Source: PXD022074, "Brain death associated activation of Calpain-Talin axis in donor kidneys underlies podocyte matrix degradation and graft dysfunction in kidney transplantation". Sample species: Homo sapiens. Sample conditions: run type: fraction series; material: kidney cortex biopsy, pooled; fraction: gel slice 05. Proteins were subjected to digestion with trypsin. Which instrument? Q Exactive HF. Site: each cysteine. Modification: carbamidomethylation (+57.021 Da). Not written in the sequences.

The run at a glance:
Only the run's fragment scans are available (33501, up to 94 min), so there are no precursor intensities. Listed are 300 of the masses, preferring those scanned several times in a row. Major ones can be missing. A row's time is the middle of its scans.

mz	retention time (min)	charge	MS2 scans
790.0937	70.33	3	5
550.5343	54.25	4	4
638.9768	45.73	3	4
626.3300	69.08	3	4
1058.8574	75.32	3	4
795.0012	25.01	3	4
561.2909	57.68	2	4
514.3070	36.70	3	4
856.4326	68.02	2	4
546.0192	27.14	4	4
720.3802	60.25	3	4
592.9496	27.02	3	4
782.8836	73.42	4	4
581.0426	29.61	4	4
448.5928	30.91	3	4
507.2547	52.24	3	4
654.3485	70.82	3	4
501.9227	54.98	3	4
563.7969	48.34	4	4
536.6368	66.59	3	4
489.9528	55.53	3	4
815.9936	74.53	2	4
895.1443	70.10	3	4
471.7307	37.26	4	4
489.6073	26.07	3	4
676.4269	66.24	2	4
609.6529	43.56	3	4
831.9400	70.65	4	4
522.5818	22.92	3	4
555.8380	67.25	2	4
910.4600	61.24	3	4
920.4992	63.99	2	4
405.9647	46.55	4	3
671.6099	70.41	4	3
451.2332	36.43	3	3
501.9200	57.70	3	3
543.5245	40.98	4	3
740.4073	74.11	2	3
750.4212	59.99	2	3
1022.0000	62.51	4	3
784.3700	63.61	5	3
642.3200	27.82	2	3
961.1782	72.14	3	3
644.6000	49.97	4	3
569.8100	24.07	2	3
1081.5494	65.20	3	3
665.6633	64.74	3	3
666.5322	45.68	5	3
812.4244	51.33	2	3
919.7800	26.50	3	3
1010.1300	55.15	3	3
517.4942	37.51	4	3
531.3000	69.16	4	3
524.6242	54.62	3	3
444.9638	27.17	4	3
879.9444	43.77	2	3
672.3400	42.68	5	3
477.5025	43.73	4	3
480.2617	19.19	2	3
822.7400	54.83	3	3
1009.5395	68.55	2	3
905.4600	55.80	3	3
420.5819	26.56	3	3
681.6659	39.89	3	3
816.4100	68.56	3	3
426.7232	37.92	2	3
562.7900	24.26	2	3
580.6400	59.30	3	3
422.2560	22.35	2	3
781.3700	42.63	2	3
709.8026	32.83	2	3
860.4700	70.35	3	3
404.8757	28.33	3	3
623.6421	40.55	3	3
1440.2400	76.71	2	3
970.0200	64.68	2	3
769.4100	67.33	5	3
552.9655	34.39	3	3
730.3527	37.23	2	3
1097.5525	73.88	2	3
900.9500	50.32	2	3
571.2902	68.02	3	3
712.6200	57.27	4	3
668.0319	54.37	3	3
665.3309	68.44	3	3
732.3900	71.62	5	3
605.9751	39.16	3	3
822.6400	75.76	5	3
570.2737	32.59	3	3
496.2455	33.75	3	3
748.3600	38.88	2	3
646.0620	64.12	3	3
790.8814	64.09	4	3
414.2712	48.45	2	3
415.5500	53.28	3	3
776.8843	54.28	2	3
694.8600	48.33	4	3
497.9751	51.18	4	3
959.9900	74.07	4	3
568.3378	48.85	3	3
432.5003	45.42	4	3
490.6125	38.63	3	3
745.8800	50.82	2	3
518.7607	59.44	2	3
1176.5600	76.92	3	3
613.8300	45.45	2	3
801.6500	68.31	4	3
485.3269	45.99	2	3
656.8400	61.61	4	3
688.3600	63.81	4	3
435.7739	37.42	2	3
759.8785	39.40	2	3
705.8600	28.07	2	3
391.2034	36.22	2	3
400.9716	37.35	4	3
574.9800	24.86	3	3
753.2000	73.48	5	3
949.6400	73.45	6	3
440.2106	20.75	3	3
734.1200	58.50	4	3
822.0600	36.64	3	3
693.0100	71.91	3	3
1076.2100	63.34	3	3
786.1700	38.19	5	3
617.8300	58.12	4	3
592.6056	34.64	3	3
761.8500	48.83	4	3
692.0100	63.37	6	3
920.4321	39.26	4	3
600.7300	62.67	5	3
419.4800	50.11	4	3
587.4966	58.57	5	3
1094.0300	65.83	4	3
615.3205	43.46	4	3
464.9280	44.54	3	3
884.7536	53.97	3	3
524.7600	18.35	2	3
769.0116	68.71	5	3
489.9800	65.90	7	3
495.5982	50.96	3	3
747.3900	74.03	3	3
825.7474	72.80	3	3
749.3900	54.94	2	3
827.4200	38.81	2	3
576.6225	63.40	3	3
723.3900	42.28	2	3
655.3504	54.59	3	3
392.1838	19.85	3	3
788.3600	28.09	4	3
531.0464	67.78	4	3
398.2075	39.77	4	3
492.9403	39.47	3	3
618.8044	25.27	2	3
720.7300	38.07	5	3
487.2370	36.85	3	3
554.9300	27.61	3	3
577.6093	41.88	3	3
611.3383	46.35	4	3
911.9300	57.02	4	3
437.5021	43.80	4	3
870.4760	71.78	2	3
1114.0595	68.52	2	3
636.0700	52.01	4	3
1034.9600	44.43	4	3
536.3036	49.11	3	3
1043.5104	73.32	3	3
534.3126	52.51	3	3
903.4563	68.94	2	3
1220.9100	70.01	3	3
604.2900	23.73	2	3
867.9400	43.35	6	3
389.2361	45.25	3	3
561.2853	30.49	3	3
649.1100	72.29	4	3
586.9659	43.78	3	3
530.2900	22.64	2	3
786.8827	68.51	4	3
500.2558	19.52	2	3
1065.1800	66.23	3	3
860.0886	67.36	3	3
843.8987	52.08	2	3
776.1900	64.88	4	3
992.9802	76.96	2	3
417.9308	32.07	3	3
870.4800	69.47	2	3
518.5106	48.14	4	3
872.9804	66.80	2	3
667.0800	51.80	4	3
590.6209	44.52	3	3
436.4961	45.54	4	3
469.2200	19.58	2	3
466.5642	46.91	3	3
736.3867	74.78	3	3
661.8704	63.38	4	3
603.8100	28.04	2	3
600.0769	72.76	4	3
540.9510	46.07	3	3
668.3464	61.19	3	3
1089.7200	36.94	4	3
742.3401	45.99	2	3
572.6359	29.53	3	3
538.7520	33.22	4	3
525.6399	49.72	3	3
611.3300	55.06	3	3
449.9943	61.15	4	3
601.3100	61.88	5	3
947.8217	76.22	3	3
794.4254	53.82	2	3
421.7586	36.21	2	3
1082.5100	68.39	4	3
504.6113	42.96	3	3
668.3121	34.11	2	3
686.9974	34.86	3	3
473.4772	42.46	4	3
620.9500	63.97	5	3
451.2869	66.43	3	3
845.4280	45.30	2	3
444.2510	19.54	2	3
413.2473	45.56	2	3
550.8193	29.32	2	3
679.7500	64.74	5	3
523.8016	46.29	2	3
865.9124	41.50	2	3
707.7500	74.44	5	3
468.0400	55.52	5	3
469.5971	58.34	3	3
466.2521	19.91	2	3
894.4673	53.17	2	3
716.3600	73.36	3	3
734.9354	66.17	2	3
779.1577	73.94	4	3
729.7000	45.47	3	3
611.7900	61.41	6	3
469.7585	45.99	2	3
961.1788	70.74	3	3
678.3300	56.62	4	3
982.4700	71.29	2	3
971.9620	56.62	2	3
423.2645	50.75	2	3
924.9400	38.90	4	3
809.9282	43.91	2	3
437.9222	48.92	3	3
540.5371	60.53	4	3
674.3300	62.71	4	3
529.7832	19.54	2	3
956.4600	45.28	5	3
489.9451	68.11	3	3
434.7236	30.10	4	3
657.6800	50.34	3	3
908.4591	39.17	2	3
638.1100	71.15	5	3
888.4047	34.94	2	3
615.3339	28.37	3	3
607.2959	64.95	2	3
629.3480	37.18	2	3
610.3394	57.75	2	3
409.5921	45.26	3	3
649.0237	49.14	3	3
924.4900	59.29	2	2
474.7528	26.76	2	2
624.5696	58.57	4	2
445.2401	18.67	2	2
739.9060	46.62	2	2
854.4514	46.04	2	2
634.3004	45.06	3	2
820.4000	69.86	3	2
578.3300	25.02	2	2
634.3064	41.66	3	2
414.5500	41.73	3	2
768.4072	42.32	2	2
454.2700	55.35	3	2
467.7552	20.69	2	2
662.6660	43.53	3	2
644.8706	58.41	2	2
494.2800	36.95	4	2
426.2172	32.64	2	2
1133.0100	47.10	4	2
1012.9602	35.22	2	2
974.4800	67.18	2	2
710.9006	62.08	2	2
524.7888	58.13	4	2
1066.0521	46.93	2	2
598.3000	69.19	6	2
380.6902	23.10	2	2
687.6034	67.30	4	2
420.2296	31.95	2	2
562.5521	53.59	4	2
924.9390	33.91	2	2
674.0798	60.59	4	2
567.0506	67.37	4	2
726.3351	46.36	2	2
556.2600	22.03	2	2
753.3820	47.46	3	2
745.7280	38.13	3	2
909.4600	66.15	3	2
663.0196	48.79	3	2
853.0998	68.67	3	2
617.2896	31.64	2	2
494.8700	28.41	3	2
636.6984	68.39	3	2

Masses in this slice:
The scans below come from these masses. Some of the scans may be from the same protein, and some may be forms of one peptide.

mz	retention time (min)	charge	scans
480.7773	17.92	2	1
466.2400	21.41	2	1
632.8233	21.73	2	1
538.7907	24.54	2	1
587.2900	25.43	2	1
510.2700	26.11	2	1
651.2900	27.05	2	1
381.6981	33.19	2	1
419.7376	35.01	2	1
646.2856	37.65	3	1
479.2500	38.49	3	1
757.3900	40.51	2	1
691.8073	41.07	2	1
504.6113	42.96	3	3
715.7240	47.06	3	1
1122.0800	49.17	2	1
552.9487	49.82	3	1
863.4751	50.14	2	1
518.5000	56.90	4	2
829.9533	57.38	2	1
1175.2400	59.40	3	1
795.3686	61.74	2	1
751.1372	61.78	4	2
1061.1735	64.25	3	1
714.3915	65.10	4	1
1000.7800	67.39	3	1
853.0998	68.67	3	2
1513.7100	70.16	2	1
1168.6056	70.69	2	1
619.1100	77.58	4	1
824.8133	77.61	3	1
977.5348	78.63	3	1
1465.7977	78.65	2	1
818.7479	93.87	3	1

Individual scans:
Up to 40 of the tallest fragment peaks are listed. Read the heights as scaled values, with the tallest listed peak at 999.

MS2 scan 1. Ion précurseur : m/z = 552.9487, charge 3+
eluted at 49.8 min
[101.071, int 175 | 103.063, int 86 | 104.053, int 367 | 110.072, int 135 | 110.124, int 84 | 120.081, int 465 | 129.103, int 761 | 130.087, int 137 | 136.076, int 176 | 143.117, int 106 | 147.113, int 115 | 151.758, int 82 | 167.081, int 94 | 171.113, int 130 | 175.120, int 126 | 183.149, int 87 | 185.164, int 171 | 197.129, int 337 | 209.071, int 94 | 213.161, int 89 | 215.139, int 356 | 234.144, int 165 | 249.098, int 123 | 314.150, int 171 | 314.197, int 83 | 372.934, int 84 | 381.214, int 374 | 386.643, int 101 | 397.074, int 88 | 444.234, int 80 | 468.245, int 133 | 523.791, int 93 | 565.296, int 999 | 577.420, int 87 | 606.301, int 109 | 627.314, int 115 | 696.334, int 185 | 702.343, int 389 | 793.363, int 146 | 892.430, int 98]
Candidates, best first: {"ELEKYGIQMPSFSK": 0.90}
Fragment annotation: 565.296: y5 | 129.103: y1-H2O | 120.081: immonium F | 702.343: b6-H2O | 381.214: y3 | 104.053: immonium M | 215.139: a2 | 696.334: y6 | 136.076: immonium Y | 101.071: immonium Q | 234.144: y2 | 130.087: y1-NH3 | 468.245: y4 | 171.113: internal GI | 147.113: y1 | 143.117: internal GI-CO

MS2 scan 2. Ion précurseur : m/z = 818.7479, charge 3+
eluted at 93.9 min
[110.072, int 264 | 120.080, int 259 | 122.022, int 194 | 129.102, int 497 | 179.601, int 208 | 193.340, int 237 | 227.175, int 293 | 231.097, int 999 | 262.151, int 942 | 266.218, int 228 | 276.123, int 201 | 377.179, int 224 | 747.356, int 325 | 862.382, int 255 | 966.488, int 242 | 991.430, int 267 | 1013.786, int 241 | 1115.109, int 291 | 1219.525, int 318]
Candidates, best first: {"TEISLVLTSKYDIEDGEAIDSR": 0.90}
Fragment annotation: 231.097: b2 | 262.151: y2 | 747.356: y7 | 1219.525: y11 | 991.430: y9 | 862.382: y8 | 377.179: y3

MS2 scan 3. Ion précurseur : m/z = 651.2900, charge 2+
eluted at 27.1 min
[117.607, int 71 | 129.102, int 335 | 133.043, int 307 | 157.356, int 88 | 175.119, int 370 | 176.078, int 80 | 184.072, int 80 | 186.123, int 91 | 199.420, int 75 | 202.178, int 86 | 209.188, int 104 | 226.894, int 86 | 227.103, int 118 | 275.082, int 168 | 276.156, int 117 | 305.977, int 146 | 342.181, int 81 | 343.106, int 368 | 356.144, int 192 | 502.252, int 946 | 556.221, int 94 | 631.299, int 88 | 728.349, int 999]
Candidates, best first: {"EACNVPEPEEK": 0.90}
Fragment annotation: 728.349: y6 | 502.252: y4 | 343.106: b3-H2O | 129.102: y1-H2O | 133.043: immonium C(cam) | 356.144: internal EPE | 275.082: internal CN | 227.103: internal PE | 276.156: y2 | 556.221: b5-H2O | 631.299: y5

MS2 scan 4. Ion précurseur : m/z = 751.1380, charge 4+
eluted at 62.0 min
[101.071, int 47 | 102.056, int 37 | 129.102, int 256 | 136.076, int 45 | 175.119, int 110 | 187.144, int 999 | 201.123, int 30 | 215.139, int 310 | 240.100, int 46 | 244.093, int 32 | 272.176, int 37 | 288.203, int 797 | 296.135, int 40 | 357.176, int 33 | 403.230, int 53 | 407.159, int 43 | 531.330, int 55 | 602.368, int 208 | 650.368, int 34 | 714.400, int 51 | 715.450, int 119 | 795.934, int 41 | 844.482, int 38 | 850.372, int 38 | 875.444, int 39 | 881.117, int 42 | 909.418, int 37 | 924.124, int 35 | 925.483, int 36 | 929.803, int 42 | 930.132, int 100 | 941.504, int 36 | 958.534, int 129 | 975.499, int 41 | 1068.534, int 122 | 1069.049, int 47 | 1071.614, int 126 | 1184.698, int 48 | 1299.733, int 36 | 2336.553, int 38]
Candidates, best first: {"TLEQTGHVSSENKYQDILNEIAKDIR": 0.99}
Fragment annotation: 187.144: a2 | 288.203: y2 | 215.139: b2 | 602.368: y5 | 958.534: y8 | 1071.614: y9 | 1068.534: y18++ | 715.450: y6 | 175.119: y1 | 930.132: y24+++ 13C | 531.330: y4 | 403.230: y3 | 714.400: y12++ | 1184.698: y10 | 101.071: immonium Q | 136.076: immonium Y | 407.159: internal YQD | 929.803: y24+++ | 795.934: y13++ | 296.135: internal TGH | 844.482: y7 | 909.418: b16++ | 102.056: immonium E | 1299.733: y11 | 941.504: y8-NH3 | 650.368: y11++ | 357.176: internal QDI | 244.093: internal EN

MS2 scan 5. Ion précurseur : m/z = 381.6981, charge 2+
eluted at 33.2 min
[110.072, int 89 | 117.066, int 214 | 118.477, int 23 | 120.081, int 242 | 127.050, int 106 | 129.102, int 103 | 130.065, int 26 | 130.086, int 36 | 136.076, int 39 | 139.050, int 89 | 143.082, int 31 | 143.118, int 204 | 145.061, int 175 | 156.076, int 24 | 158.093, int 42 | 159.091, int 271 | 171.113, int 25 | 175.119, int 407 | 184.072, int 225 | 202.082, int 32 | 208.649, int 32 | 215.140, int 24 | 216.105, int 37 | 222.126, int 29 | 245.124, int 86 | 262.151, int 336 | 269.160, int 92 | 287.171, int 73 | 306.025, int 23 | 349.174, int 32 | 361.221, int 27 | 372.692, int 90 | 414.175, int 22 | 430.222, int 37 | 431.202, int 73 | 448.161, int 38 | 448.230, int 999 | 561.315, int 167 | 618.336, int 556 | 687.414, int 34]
Candidates, best first: {"GSGLWSR": 0.99}
Fragment annotation: 448.230: y3 | 618.336: y5 | 175.119: y1 | 262.151: y2 | 159.091: immonium W | 184.072: b3-H2O | 117.066: a2 | 143.118: internal GL-CO | 145.061: b2 | 561.315: y4 | 127.050: b2-H2O | 372.692: precursor-H2O++ | 245.124: y2-NH3 | 431.202: y3-NH3 | 158.093: y1-NH3 | 430.222: y3-H2O | 202.082: b3 | 171.113: internal GL

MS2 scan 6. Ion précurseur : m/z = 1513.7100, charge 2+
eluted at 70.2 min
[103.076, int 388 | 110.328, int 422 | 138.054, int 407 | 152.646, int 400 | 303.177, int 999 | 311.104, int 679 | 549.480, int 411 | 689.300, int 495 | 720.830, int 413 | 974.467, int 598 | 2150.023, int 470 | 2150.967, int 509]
Candidates, best first: {"YM[Oxidation]NPAIVAPDGFDIIDMTAGGQINSDQR with an M+1 precursor": 0.35, "YMNPAIVAPDGFDIIDM[Oxidation]TAGGQINSDQR with an M+1 precursor": 0.20}
Localization is not certain.
Fragment annotation for the leading candidate: 303.177: y2 | 311.104: b2 | 974.467: y9 | 689.300: b6-NH3 | 2150.023: y20

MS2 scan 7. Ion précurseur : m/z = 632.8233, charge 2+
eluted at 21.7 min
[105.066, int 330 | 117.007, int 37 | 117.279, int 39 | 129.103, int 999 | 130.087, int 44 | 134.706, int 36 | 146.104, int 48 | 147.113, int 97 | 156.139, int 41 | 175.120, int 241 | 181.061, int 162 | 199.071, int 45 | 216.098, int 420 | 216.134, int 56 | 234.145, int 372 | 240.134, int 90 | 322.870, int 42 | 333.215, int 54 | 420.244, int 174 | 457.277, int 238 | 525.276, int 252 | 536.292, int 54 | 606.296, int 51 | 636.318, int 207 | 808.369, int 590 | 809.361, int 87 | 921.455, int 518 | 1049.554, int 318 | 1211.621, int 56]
Candidates, best first: {"SQKLGDSESVSK": 0.99}
Fragment annotation: 129.103: y1-H2O | 808.369: y8 | 921.455: y9 | 216.098: b2 | 234.145: y2 | 1049.554: y10 | 525.276: y10++ | 457.277: b4 | 636.318: y6 | 420.244: y4 | 147.113: y1 | 216.134: y2-H2O | 333.215: y3 | 199.071: b2-NH3 | 130.087: y1-NH3

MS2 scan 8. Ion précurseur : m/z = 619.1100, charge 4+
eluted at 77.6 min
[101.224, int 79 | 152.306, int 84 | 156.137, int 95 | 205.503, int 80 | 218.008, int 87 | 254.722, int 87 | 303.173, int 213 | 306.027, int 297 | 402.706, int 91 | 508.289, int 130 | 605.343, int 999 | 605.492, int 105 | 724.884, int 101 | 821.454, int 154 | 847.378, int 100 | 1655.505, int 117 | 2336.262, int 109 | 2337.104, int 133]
Candidates, best first: {"RVTDKVLNSIISSLDLLPYGLR with an M+1 precursor": 0.60}
Fragment annotation: 605.343: y5 | 303.173: y5++ | 821.454: b15++ | 508.289: y4

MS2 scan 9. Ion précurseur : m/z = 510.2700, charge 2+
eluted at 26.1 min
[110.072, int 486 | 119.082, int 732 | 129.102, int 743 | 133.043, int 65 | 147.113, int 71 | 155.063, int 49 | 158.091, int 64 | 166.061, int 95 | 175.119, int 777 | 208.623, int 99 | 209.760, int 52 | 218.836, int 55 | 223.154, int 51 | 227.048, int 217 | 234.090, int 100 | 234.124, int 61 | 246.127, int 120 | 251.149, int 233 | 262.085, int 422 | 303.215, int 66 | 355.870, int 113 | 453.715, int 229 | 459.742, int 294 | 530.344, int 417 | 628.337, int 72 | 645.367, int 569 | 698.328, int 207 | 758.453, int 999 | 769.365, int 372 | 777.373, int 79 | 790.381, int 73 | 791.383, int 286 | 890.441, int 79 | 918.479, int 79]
Candidates, best first: {"TCLDNLKR": 0.99}
Fragment annotation: 758.453: y6 | 175.119: y1 | 645.367: y5 | 262.085: b2 | 530.344: y4 | 459.742: y7++ | 234.090: a2 | 918.479: y7 | 628.337: y5-NH3 | 303.215: y2 | 133.043: immonium C(cam) | 158.091: y1-NH3

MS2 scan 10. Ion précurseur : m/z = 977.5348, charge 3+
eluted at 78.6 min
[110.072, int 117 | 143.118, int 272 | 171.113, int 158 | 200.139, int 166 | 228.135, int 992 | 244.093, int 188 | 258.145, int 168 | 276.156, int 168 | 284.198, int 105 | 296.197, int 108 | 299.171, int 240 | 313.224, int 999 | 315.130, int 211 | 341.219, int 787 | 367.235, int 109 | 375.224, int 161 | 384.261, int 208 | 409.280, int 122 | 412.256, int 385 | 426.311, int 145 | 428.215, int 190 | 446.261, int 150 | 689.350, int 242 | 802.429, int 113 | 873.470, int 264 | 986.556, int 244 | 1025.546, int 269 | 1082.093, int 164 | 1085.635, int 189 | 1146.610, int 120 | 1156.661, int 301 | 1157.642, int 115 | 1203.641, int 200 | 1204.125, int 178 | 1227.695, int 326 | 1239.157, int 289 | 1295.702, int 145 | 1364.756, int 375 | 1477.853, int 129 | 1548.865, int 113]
Candidates, best first: {"IGGILANELSVDEAALHAAVIAINEAVEK": 0.99}
Fragment annotation: 313.224: a4 | 228.135: b3 | 341.219: b4 | 412.256: internal ILAN | 1364.756: y13 | 1227.695: y12 | 1156.661: y11 | 1239.157: y24++ | 143.118: a2 | 1025.546: y20++ | 873.470: y8 | 986.556: y9 | 689.350: y6 | 299.171: internal LAN | 315.130: internal ANE | 1203.641: y23++ | 428.215: internal LANE | 244.093: internal NE | 258.145: y2-H2O | 276.156: y2 | 200.139: a3 | 1082.093: y21++ | 375.224: y3 | 171.113: b2 | 446.261: y4 | 1295.702: y25++ | 1477.853: y14 | 1146.610: y22++ | 110.072: immonium H | 802.429: y7 | 1548.865: y15 | 284.198: internal GIL

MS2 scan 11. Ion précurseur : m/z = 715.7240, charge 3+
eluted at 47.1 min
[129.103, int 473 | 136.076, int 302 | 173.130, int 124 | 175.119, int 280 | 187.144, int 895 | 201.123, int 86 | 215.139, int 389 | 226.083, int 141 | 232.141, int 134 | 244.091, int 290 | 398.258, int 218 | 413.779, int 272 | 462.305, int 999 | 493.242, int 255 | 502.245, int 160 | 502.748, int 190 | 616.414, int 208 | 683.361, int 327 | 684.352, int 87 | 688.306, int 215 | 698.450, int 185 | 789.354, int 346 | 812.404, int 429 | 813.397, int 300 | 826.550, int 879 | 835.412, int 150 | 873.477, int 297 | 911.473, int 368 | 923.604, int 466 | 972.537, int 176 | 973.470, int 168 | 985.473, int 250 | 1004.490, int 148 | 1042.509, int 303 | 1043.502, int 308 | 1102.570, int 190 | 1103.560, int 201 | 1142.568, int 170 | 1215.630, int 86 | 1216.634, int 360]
Candidates, best first: {"DDYKTLVGSENPPLTVIRK": 0.60}
Fragment annotation: 462.305: y8++ | 826.550: y7 | 129.103: y1-H2O | 923.604: y8 | 136.076: immonium Y | 413.779: y7++ | 616.414: y5 | 835.412: b7
Another precursor seems to contribute: MRPSTDTITVMVENSHGLR (3+, m/z 715.36): 175.119: y1 | 683.361: y6 | 688.306: b6 | 789.354: b7 | 812.404: y7 | 911.473: y8 | 1042.509: y9

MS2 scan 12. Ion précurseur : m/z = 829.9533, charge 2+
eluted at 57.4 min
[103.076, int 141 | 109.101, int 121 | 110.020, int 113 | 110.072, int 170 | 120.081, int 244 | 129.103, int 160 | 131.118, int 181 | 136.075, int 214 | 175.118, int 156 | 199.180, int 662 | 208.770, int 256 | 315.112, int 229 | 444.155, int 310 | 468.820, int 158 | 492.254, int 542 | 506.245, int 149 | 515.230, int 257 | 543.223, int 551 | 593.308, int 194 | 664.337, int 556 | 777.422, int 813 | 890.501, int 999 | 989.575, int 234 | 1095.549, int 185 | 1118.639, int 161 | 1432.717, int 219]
Candidates, best first: {"LIPGCEVILATPYGR": 0.99}
Fragment annotation: 890.501: y8 | 777.422: y7 | 199.180: a2 | 664.337: y6 | 543.223: internal PGCEV | 492.254: y4 | 444.155: internal PGCE | 989.575: y9 | 315.112: internal PGC | 1432.717: y13 | 136.075: immonium Y | 593.308: y5 | 175.118: y1

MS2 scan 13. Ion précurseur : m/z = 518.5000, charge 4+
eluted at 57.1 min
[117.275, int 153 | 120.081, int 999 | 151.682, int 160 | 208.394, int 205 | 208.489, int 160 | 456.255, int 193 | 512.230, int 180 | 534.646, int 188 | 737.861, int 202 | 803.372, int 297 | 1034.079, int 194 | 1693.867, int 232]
Candidates, best first: {"IFGFMEEERKNWQEAR with an M+1 precursor": 0.55}
Fragment annotation: 120.081: immonium F | 803.372: y6 | 737.861: y11++

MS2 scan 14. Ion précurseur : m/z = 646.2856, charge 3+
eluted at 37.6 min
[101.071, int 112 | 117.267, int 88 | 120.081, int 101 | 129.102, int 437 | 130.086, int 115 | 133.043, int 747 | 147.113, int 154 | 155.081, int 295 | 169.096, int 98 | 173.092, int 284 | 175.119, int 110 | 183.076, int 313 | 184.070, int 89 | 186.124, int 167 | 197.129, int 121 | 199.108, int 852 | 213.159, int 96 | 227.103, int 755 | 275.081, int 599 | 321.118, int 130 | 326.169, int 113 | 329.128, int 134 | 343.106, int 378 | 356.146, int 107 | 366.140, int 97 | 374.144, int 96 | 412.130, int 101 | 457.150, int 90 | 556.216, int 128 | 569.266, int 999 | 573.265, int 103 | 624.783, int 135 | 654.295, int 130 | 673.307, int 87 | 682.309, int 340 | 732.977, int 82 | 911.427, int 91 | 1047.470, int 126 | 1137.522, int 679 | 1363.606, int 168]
Against scan 3, this peptide measures about 635.27 Da heavier. Moved by the same mass: scan 3's y2 to 911.427 (y7 here), y4 to 1137.522 (y9 here), y6 to 1363.606 (y11 here).
Candidates, best first: {"EACNVPEPEEKFNMDK": 0.90}
Fragment annotation: 569.266: y9++ | 199.108: internal PE-CO | 227.103: internal PE | 133.043: immonium C(cam) | 1137.522: y9 | 275.081: internal CN | 129.102: y1-H2O | 343.106: b3-H2O | 682.309: y11++ | 183.076: b2-H2O | 173.092: a2 | 1363.606: y11 | 147.113: y1 | 624.783: y10-H2O++ | 654.295: y5 | 556.216: b5-H2O | 197.129: internal VP | 130.086: y1-NH3 | 326.169: internal VPE | 356.146: internal EPE | 120.081: immonium F | 911.427: y7 | 457.150: b4-H2O | 673.307: y11-H2O++

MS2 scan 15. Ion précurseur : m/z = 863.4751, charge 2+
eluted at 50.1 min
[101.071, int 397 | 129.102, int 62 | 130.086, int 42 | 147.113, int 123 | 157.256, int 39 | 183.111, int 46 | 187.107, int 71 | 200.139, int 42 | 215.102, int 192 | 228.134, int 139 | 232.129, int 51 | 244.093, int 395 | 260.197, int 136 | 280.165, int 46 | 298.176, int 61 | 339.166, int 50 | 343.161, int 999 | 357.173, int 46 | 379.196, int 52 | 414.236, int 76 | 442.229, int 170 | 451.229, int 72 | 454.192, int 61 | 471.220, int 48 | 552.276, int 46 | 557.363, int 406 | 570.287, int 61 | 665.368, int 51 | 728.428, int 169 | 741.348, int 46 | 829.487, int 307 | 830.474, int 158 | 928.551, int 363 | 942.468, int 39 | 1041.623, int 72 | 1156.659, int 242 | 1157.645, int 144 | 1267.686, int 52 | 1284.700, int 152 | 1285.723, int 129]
Candidates, best first: {"VDQVQDIVTGNPTVIK": 0.99}
Fragment annotation: 343.161: b3 | 557.363: y5 | 101.071: immonium Q | 244.093: internal DQ | 928.551: y9 | 829.487: y8 | 1156.659: y11 | 215.102: b2 | 442.229: b4 | 728.428: y7 | 1284.700: y12 | 228.134: internal QV | 260.197: y2 | 147.113: y1 | 414.236: a4 | 1041.623: y10 | 187.107: a2 | 129.102: y1-H2O | 570.287: b5 | 298.176: internal PTV | 1267.686: y12-NH3 | 471.220: internal DQVQ | 552.276: b5-H2O | 280.165: internal PTV-H2O | 200.139: internal QV-CO | 130.086: y1-NH3

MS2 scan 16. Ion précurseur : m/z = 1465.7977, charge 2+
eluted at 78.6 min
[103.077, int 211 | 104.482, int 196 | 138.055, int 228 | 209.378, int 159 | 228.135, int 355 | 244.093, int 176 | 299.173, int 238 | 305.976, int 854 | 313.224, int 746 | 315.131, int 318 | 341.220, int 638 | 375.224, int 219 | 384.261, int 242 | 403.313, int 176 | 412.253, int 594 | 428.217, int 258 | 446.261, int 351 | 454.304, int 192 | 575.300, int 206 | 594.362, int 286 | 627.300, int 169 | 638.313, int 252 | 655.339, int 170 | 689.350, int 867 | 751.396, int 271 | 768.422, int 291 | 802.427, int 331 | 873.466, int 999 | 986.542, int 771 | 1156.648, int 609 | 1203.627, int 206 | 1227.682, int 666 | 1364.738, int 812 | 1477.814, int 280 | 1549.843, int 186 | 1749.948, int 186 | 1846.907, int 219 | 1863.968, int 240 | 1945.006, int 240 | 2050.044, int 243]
Same neutral mass as scan 10, at another charge and at about the same time. The peaks in common include that scan's y6, y7, y8, y9, y11, y12, y13 and y23++.
Candidates, best first: {"IGGILANELSVDEAALHAAVIAINEAVEK": 0.99}
Fragment annotation: 873.466: y8 | 689.350: y6 | 1364.738: y13 | 986.542: y9 | 313.224: a4 | 1227.682: y12 | 341.220: b4 | 1156.648: y11 | 412.253: internal ILAN | 228.135: b3 | 446.261: y4 | 802.427: y7 | 315.131: internal ANE | 768.422: b8 | 1477.814: y14 | 751.396: b8-NH3 | 2050.044: y20 | 1863.968: y18 | 1945.006: b20 | 375.224: y3 | 1203.627: y23++ | 575.300: y5 | 454.304: b5 | 244.093: internal NE

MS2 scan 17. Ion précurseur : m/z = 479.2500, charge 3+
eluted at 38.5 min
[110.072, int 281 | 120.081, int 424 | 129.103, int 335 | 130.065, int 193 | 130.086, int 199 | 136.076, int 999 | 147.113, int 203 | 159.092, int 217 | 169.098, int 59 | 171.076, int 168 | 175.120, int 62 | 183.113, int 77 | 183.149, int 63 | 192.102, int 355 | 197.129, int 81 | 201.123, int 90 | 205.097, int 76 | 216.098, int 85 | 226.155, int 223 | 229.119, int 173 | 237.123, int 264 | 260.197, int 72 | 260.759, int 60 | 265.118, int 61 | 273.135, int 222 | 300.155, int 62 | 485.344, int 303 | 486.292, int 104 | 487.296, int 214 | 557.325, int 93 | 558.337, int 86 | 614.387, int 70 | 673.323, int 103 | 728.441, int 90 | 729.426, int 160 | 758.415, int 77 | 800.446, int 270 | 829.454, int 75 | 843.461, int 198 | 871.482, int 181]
Candidates, best first: {"YTNWAADEPKLK": 0.90}
Fragment annotation: 136.076: immonium Y | 129.103: y1-H2O | 485.344: y4 | 800.446: y7 | 237.123: a2 | 226.155: internal PK | 159.092: immonium W | 147.113: y1 | 130.086: y1-NH3 | 871.482: y8 | 216.098: internal TN | 260.197: y2 | 614.387: y5 | 265.118: b2

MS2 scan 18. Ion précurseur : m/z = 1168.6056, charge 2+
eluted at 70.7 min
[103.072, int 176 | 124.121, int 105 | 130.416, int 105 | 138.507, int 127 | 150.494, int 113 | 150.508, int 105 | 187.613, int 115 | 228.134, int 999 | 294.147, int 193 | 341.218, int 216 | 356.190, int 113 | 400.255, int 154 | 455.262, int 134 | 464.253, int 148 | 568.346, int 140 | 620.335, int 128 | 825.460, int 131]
Candidates, best first: {"VQLNIQDLLQMQYEGVAVM[Oxidation]K": 0.90}
Fragment annotation: 228.134: b2 | 341.218: b3 | 294.147: y2 | 400.255: y4-CH4SO | 464.253: y4 | 568.346: b5 | 455.262: b4 | 620.335: y6 | 356.190: internal QLN

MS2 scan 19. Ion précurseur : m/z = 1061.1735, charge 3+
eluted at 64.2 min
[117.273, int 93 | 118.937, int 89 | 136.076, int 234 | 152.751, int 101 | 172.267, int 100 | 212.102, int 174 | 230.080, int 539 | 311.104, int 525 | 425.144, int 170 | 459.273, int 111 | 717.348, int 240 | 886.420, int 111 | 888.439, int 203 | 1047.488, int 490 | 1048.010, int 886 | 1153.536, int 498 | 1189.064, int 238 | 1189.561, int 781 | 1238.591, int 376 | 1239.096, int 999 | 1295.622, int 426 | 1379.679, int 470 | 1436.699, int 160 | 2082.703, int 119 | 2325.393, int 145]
Candidates, best first: {"YM[Oxidation]NPAIVAPDGFDIIDMTAGGQINSDQRR": 0.90}
Fragment annotation: 1239.096: y23++ 13C | 311.104: b2 | 1153.536: y21++ | 1047.488: y19++ | 1238.591: y23++ | 717.348: y13++ | 1189.064: y22++ | 136.076: immonium Y | 425.144: b3 | 459.273: y3

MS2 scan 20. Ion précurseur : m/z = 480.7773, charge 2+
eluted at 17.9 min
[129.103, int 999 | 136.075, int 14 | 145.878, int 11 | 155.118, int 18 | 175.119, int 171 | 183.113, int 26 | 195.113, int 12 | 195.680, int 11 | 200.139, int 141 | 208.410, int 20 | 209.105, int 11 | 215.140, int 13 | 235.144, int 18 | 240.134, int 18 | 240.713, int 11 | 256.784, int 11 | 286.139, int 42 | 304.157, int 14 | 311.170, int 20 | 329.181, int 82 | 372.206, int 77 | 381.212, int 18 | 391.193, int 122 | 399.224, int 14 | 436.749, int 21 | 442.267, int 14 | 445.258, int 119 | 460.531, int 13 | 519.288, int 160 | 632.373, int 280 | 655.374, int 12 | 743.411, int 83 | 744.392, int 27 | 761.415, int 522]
Candidates, best first: {"AKELKSER": 0.99}
Fragment annotation: 761.415: y6 | 632.373: y5 | 175.119: y1 | 519.288: y4 | 200.139: b2 | 391.193: y3 | 445.258: y7++ | 743.411: y6-H2O | 329.181: b3 | 372.206: y6-H2O++ | 744.392: y6-NH3 | 183.113: b2-NH3 | 436.749: y7-NH3++ | 311.170: b3-H2O | 381.212: y6++ | 442.267: b4

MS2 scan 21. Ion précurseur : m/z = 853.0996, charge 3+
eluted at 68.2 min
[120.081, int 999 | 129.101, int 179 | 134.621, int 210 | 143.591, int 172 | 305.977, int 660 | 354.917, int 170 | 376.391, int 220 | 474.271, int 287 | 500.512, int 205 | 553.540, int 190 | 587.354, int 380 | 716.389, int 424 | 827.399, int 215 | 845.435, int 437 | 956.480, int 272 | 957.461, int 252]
Candidates, best first: {"KFVYLLDQSDLDFQEELEVAR": 0.60}
Fragment annotation: 120.081: immonium F | 845.435: y7 | 716.389: y6 | 587.354: y5 | 474.271: y4 | 956.480: y8-NH3

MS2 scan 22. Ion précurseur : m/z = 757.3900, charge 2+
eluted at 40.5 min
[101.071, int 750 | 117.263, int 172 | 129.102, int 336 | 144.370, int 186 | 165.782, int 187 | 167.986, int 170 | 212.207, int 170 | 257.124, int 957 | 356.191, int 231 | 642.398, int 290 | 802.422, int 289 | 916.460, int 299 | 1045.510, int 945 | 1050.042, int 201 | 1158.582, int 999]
Candidates, best first: {"GAQVIENCPVTGIR": 0.90}
Fragment annotation: 1158.582: y10 | 257.124: b3 | 1045.510: y9 | 101.071: a2 | 916.460: y8 | 642.398: y6 | 802.422: y7 | 356.191: b4

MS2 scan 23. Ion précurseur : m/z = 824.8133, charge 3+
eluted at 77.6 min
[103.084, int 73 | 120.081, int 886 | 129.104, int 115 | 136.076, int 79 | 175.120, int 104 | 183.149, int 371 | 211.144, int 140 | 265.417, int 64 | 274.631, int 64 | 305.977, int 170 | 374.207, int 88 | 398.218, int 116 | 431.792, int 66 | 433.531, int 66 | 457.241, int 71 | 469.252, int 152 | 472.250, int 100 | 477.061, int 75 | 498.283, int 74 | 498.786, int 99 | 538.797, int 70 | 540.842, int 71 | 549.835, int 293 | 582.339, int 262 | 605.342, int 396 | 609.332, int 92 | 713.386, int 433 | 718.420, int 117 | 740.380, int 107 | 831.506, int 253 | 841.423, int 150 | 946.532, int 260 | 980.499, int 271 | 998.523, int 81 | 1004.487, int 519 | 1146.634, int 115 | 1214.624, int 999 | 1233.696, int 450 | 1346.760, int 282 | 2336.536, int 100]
Candidates, best first: {"RVTDKVLNSIISSLDLLPYGLR": 0.90}
Fragment annotation: 1233.696: y11 | 605.342: y5 | 1346.760: y12 | 582.339: b5-H2O | 946.532: y8 | 831.506: y7 | 718.420: y6 | 1146.634: y10 | 175.120: y1 | 472.250: b4 | 498.786: b9-NH3++ | 374.207: internal LPY | 136.076: immonium Y | 498.283: b9-H2O++

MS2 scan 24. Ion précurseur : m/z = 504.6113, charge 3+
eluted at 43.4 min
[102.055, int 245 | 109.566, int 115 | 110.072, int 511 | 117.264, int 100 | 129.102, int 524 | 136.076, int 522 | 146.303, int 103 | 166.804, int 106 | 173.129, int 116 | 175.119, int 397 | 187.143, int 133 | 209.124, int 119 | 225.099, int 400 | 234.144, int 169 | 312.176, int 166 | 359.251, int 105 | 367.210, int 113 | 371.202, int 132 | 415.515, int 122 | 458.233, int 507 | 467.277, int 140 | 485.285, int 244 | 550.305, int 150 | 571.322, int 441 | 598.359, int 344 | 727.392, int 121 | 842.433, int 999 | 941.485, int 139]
Candidates, best first: {"NRITLEDVISHSK": 0.99}
Fragment annotation: 842.433: b7 | 129.102: y1-H2O | 110.072: immonium H | 458.233: y4 | 571.322: y5 | 225.099: internal SH | 598.359: b5 | 102.055: immonium E | 485.285: b4 | 234.144: y2 | 467.277: b4-H2O | 371.202: y3 | 367.210: b3-NH3

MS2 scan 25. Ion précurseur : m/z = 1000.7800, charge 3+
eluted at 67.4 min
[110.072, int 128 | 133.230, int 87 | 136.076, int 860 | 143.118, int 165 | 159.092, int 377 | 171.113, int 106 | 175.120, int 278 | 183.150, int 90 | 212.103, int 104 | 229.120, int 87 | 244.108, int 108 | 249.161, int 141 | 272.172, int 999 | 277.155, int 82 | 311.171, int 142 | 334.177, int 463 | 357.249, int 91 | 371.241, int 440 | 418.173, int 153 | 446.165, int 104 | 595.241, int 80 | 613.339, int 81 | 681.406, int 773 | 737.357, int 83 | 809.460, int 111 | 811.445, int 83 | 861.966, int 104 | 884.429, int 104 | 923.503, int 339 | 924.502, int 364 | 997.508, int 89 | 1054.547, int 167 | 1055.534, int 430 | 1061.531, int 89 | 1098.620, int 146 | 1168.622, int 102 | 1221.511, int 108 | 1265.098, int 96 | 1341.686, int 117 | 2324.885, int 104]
Candidates, best first: {"SDGWLWCGTTTDYDTDKLFGYCPLK with an M+1 precursor": 0.90}
Fragment annotation: 136.076: immonium Y | 159.092: immonium W | 418.173: a4 | 1341.686: y11 | 884.429: y7 | 446.165: b4 | 357.249: y3 | 997.508: y8 | 737.357: y6

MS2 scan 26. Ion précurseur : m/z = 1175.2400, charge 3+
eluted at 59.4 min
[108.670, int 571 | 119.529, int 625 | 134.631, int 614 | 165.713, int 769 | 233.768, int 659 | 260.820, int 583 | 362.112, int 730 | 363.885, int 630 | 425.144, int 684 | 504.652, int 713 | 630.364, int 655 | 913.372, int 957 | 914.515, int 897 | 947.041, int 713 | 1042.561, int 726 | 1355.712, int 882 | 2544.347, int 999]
Candidates, best first: {"NSCISEEERDAYEELLTQAEIQGNINKVNR with an M+1 precursor": 0.60}
Fragment annotation: 913.372: b15++ | 914.515: y8 | 1355.712: y12 | 362.112: b3 | 1042.561: y9 | 630.364: y5

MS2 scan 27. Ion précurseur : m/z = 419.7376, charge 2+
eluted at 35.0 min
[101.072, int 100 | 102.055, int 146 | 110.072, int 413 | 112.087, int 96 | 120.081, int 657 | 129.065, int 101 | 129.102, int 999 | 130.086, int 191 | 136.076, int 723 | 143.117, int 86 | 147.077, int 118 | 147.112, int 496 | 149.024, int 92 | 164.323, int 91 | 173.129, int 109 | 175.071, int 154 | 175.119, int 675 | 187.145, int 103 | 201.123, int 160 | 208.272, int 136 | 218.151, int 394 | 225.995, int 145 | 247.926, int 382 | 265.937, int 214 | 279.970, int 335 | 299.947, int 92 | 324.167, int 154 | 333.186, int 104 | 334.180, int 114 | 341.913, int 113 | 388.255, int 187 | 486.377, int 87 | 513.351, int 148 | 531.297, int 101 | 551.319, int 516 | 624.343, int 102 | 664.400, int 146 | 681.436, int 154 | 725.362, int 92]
Candidates, best first: {"SSLYGIAK": 0.99}
Fragment annotation: 129.102: y1-H2O | 136.076: immonium Y | 551.319: y5 | 147.112: y1 | 218.151: y2 | 130.086: y1-NH3 | 388.255: y4 | 201.123: y2-NH3 | 175.071: b2 | 664.400: y6 | 147.077: a2

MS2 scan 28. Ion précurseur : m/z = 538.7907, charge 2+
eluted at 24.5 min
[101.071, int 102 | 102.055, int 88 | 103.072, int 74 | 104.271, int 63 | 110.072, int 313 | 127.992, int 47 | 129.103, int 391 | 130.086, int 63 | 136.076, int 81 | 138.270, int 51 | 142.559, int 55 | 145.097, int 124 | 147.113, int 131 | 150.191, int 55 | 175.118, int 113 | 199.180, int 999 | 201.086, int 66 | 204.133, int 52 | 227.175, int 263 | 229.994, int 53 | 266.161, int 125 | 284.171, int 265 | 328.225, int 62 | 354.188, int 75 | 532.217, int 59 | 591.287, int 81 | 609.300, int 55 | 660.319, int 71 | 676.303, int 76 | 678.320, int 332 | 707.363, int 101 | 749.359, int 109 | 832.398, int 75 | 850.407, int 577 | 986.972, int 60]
Candidates, best first: {"LITASGSYHK": 0.99}
Fragment annotation: 199.180: a2 | 850.407: y8 | 129.103: y1-H2O | 678.320: y6 | 110.072: immonium H | 284.171: y2 | 227.175: b2 | 147.113: y1 | 266.161: y2-H2O | 749.359: y7 | 591.287: y5 | 136.076: immonium Y | 832.398: y8-H2O | 130.086: y1-NH3 | 328.225: b3

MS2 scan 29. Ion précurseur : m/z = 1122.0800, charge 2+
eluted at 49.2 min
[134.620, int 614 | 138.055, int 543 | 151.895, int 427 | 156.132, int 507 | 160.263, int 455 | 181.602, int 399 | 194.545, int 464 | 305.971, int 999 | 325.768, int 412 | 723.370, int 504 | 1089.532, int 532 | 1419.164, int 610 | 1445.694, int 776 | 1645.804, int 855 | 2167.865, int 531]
Candidates, best first: {"ALGGDLASINNKEEQQTIWR": 0.60}
Fragment annotation: 1645.804: y13 | 1445.694: y11 | 1089.532: y8 | 723.370: y11++

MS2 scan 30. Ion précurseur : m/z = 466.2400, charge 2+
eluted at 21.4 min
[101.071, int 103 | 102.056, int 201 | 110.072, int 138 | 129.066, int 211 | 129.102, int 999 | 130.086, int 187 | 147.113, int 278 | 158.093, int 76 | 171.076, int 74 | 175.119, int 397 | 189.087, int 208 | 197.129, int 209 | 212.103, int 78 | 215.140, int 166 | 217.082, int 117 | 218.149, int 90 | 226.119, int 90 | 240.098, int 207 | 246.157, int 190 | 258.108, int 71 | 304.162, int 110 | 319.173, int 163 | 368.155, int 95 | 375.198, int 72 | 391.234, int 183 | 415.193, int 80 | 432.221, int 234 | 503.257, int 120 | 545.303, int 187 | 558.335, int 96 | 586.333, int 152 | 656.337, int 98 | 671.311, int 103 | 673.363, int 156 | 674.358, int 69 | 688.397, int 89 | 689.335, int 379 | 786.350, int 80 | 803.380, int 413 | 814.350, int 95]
Candidates, best first: {"KNWQEAR": 0.99}
Fragment annotation: 803.380: y6 | 175.119: y1 | 689.335: y5 | 102.056: immonium E | 246.157: y2 | 503.257: y4 | 101.071: immonium Q | 226.119: b2-NH3 | 786.350: y6-NH3 | 158.093: y1-NH3 | 375.198: y3

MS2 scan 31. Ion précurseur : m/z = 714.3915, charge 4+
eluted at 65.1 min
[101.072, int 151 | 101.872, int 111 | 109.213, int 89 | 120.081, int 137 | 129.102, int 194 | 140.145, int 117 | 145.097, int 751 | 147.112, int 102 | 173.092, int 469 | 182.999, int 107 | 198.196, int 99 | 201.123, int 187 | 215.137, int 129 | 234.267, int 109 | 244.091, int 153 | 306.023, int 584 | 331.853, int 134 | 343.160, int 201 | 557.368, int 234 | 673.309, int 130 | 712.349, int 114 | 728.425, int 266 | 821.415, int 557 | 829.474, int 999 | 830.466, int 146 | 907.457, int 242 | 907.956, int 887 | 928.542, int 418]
Relative to scan 15, this peptide measures about 1128.60 Da heavier. The peaks in common include that scan's y1, y5, y7, y8 and y9.
Candidates, best first: {"TALEEEIKSKVDQVQDIVTGNPTVIK": 0.90}
Fragment annotation: 829.474: y8 | 145.097: a2 | 173.092: b2 | 928.542: y9 | 728.425: y7 | 907.457: b16++ | 557.368: y5 | 343.160: internal VDQ | 129.102: y1-H2O | 201.123: internal VT | 244.091: internal DQ | 101.072: immonium Q | 673.309: b6 | 147.112: y1

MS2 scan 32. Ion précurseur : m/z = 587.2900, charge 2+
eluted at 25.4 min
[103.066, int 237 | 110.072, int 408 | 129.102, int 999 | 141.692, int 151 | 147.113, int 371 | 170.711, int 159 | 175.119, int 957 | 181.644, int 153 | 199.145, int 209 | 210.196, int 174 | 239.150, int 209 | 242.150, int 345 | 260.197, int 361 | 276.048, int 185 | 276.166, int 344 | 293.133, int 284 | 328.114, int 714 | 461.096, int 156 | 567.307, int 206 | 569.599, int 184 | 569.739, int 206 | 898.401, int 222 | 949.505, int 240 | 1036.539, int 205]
Candidates, best first: {"KFIADCYTR": 0.90}
Fragment annotation: 175.119: y1 | 276.166: b2 | 898.401: b7

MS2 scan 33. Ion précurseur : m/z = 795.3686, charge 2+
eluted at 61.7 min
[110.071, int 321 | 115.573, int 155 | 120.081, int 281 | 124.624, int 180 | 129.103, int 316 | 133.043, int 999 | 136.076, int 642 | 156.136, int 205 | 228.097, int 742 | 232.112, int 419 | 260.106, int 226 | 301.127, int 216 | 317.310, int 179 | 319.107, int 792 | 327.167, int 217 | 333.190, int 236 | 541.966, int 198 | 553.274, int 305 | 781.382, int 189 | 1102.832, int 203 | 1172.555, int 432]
Candidates, best first: {"SACVYLDLDGYWK": 0.90}
Fragment annotation: 133.043: immonium C(cam) | 319.107: b3 | 136.076: immonium Y | 1172.555: y9 | 129.103: y1-H2O | 553.274: y4 | 333.190: y2 | 781.382: y6

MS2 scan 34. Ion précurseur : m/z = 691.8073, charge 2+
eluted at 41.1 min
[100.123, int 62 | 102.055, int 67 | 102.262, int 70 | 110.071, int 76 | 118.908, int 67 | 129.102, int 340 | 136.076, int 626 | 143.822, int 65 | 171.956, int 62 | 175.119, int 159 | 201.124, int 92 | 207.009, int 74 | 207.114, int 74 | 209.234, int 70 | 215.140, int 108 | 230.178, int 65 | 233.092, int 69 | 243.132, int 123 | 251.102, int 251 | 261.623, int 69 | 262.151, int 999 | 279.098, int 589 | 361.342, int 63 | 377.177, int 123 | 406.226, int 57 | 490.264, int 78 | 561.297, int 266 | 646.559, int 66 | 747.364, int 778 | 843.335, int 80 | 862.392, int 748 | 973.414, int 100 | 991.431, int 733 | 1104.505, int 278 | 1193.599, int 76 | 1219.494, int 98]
Against scan 2, this peptide measures about 1071.62 Da lighter. Recurring here: that scan's y2, y3, y7, y8 and y9.
Candidates, best first: {"YDIEDGEAIDSR": 0.99}
Fragment annotation: 262.151: y2 | 747.364: y7 | 862.392: y8 | 991.431: y9 | 136.076: immonium Y | 279.098: b2 | 1104.505: y10 | 561.297: y5 | 251.102: a2 | 175.119: y1 | 243.132: internal IE | 377.177: y3 | 215.140: internal IE-CO | 973.414: y9-H2O | 490.264: y4 | 102.055: immonium E

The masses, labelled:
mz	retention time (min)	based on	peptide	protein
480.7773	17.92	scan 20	AKELKSER	IQGAP2
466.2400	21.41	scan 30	KNWQEAR	MRC1
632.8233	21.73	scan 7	SQKLGDSESVSK	IQGAP2
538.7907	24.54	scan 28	LITASGSYHK	MRC1
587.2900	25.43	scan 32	KFIADCYTR	USP24
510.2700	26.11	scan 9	TCLDNLKR	IQGAP2
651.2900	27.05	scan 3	EACNVPEPEEK	IQGAP2
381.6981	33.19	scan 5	GSGLWSR	MRC1
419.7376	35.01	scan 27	SSLYGIAK	DENND4C
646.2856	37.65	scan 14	EACNVPEPEEKFNMDK	IQGAP2
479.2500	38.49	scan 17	YTNWAADEPKLK	MRC1
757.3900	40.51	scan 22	GAQVIENCPVTGIR	SARDH
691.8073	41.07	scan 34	YDIEDGEAIDSR	IQGAP2
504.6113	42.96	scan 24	NRITLEDVISHSK	IQGAP2
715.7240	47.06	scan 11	DDYKTLVGSENPPLTVIRK (uncertain)	IQGAP2, if the peptide is right
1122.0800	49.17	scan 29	ALGGDLASINNKEEQQTIWR (uncertain)	MRC1, if the peptide is right
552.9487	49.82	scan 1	ELEKYGIQMPSFSK	IQGAP2
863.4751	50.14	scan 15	VDQVQDIVTGNPTVIK	IQGAP2
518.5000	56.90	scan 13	IFGFMEEERKNWQEAR with an M+1 precursor (uncertain)	MRC1, if the peptide is right
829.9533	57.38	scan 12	LIPGCEVILATPYGR	DENND4C
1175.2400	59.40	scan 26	NSCISEEERDAYEELLTQAEIQGNINKVNR with an M+1 precursor (uncertain)	IQGAP2, if the peptide is right
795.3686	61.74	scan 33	SACVYLDLDGYWK	MRC1
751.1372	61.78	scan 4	TLEQTGHVSSENKYQDILNEIAKDIR	IQGAP2
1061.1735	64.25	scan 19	YM[Oxidation]NPAIVAPDGFDIIDMTAGGQINSDQRR	IQGAP2
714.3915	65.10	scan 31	TALEEEIKSKVDQVQDIVTGNPTVIK	IQGAP2
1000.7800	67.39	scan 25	SDGWLWCGTTTDYDTDKLFGYCPLK with an M+1 precursor	MRC1
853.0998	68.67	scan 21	KFVYLLDQSDLDFQEELEVAR (uncertain)	IQGAP2, if the peptide is right
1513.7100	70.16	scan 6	YM[Oxidation]NPAIVAPDGFDIIDMTAGGQINSDQR with an M+1 precursor (only a guess)	IQGAP2, if the peptide is right
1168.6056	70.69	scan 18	VQLNIQDLLQMQYEGVAVM[Oxidation]K	IQGAP2
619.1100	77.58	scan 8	RVTDKVLNSIISSLDLLPYGLR with an M+1 precursor (uncertain)	IQGAP2, if the peptide is right
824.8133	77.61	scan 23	RVTDKVLNSIISSLDLLPYGLR	IQGAP2
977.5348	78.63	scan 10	IGGILANELSVDEAALHAAVIAINEAVEK	IQGAP2
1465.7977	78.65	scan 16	IGGILANELSVDEAALHAAVIAINEAVEK	IQGAP2
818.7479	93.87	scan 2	TEISLVLTSKYDIEDGEAIDSR	IQGAP2

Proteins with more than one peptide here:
- Scans 1, 2, 3, 4, 7, 9, 10, 14, 15, 16, 18, 19, 20, 23, 24, 31 and 34: 16 peptides of Ras GTPase-activating-like protein IQGAP2 (IQGAP2, Q13576). These scans cover residues 185-227, 503-514, 586-593, 838-850, 941-966, 1053-1074, 1108-1136, 1181-1196, 1276-1297, 1380-1405, 1448-1455 and 1533-1552 of its 1575 residues. Scans 6, 8, 11, 21 and 26 may belong here too.
- Scans 5, 17, 25, 28, 30 and 33: 6 peptides of Macrophage mannose receptor 1 (MRC1, P22897). These scans cover residues 132-138, 188-212, 702-711, 968-974 and 1176-1200 of its 1456 residues. Scans 13 and 29 may belong here too.
- Scans 12 and 27: 2 peptides of DENN domain-containing protein 4C (DENND4C, Q5VZ89). These scans cover residues 111-125 and 1183-1190 of its 1909 residues.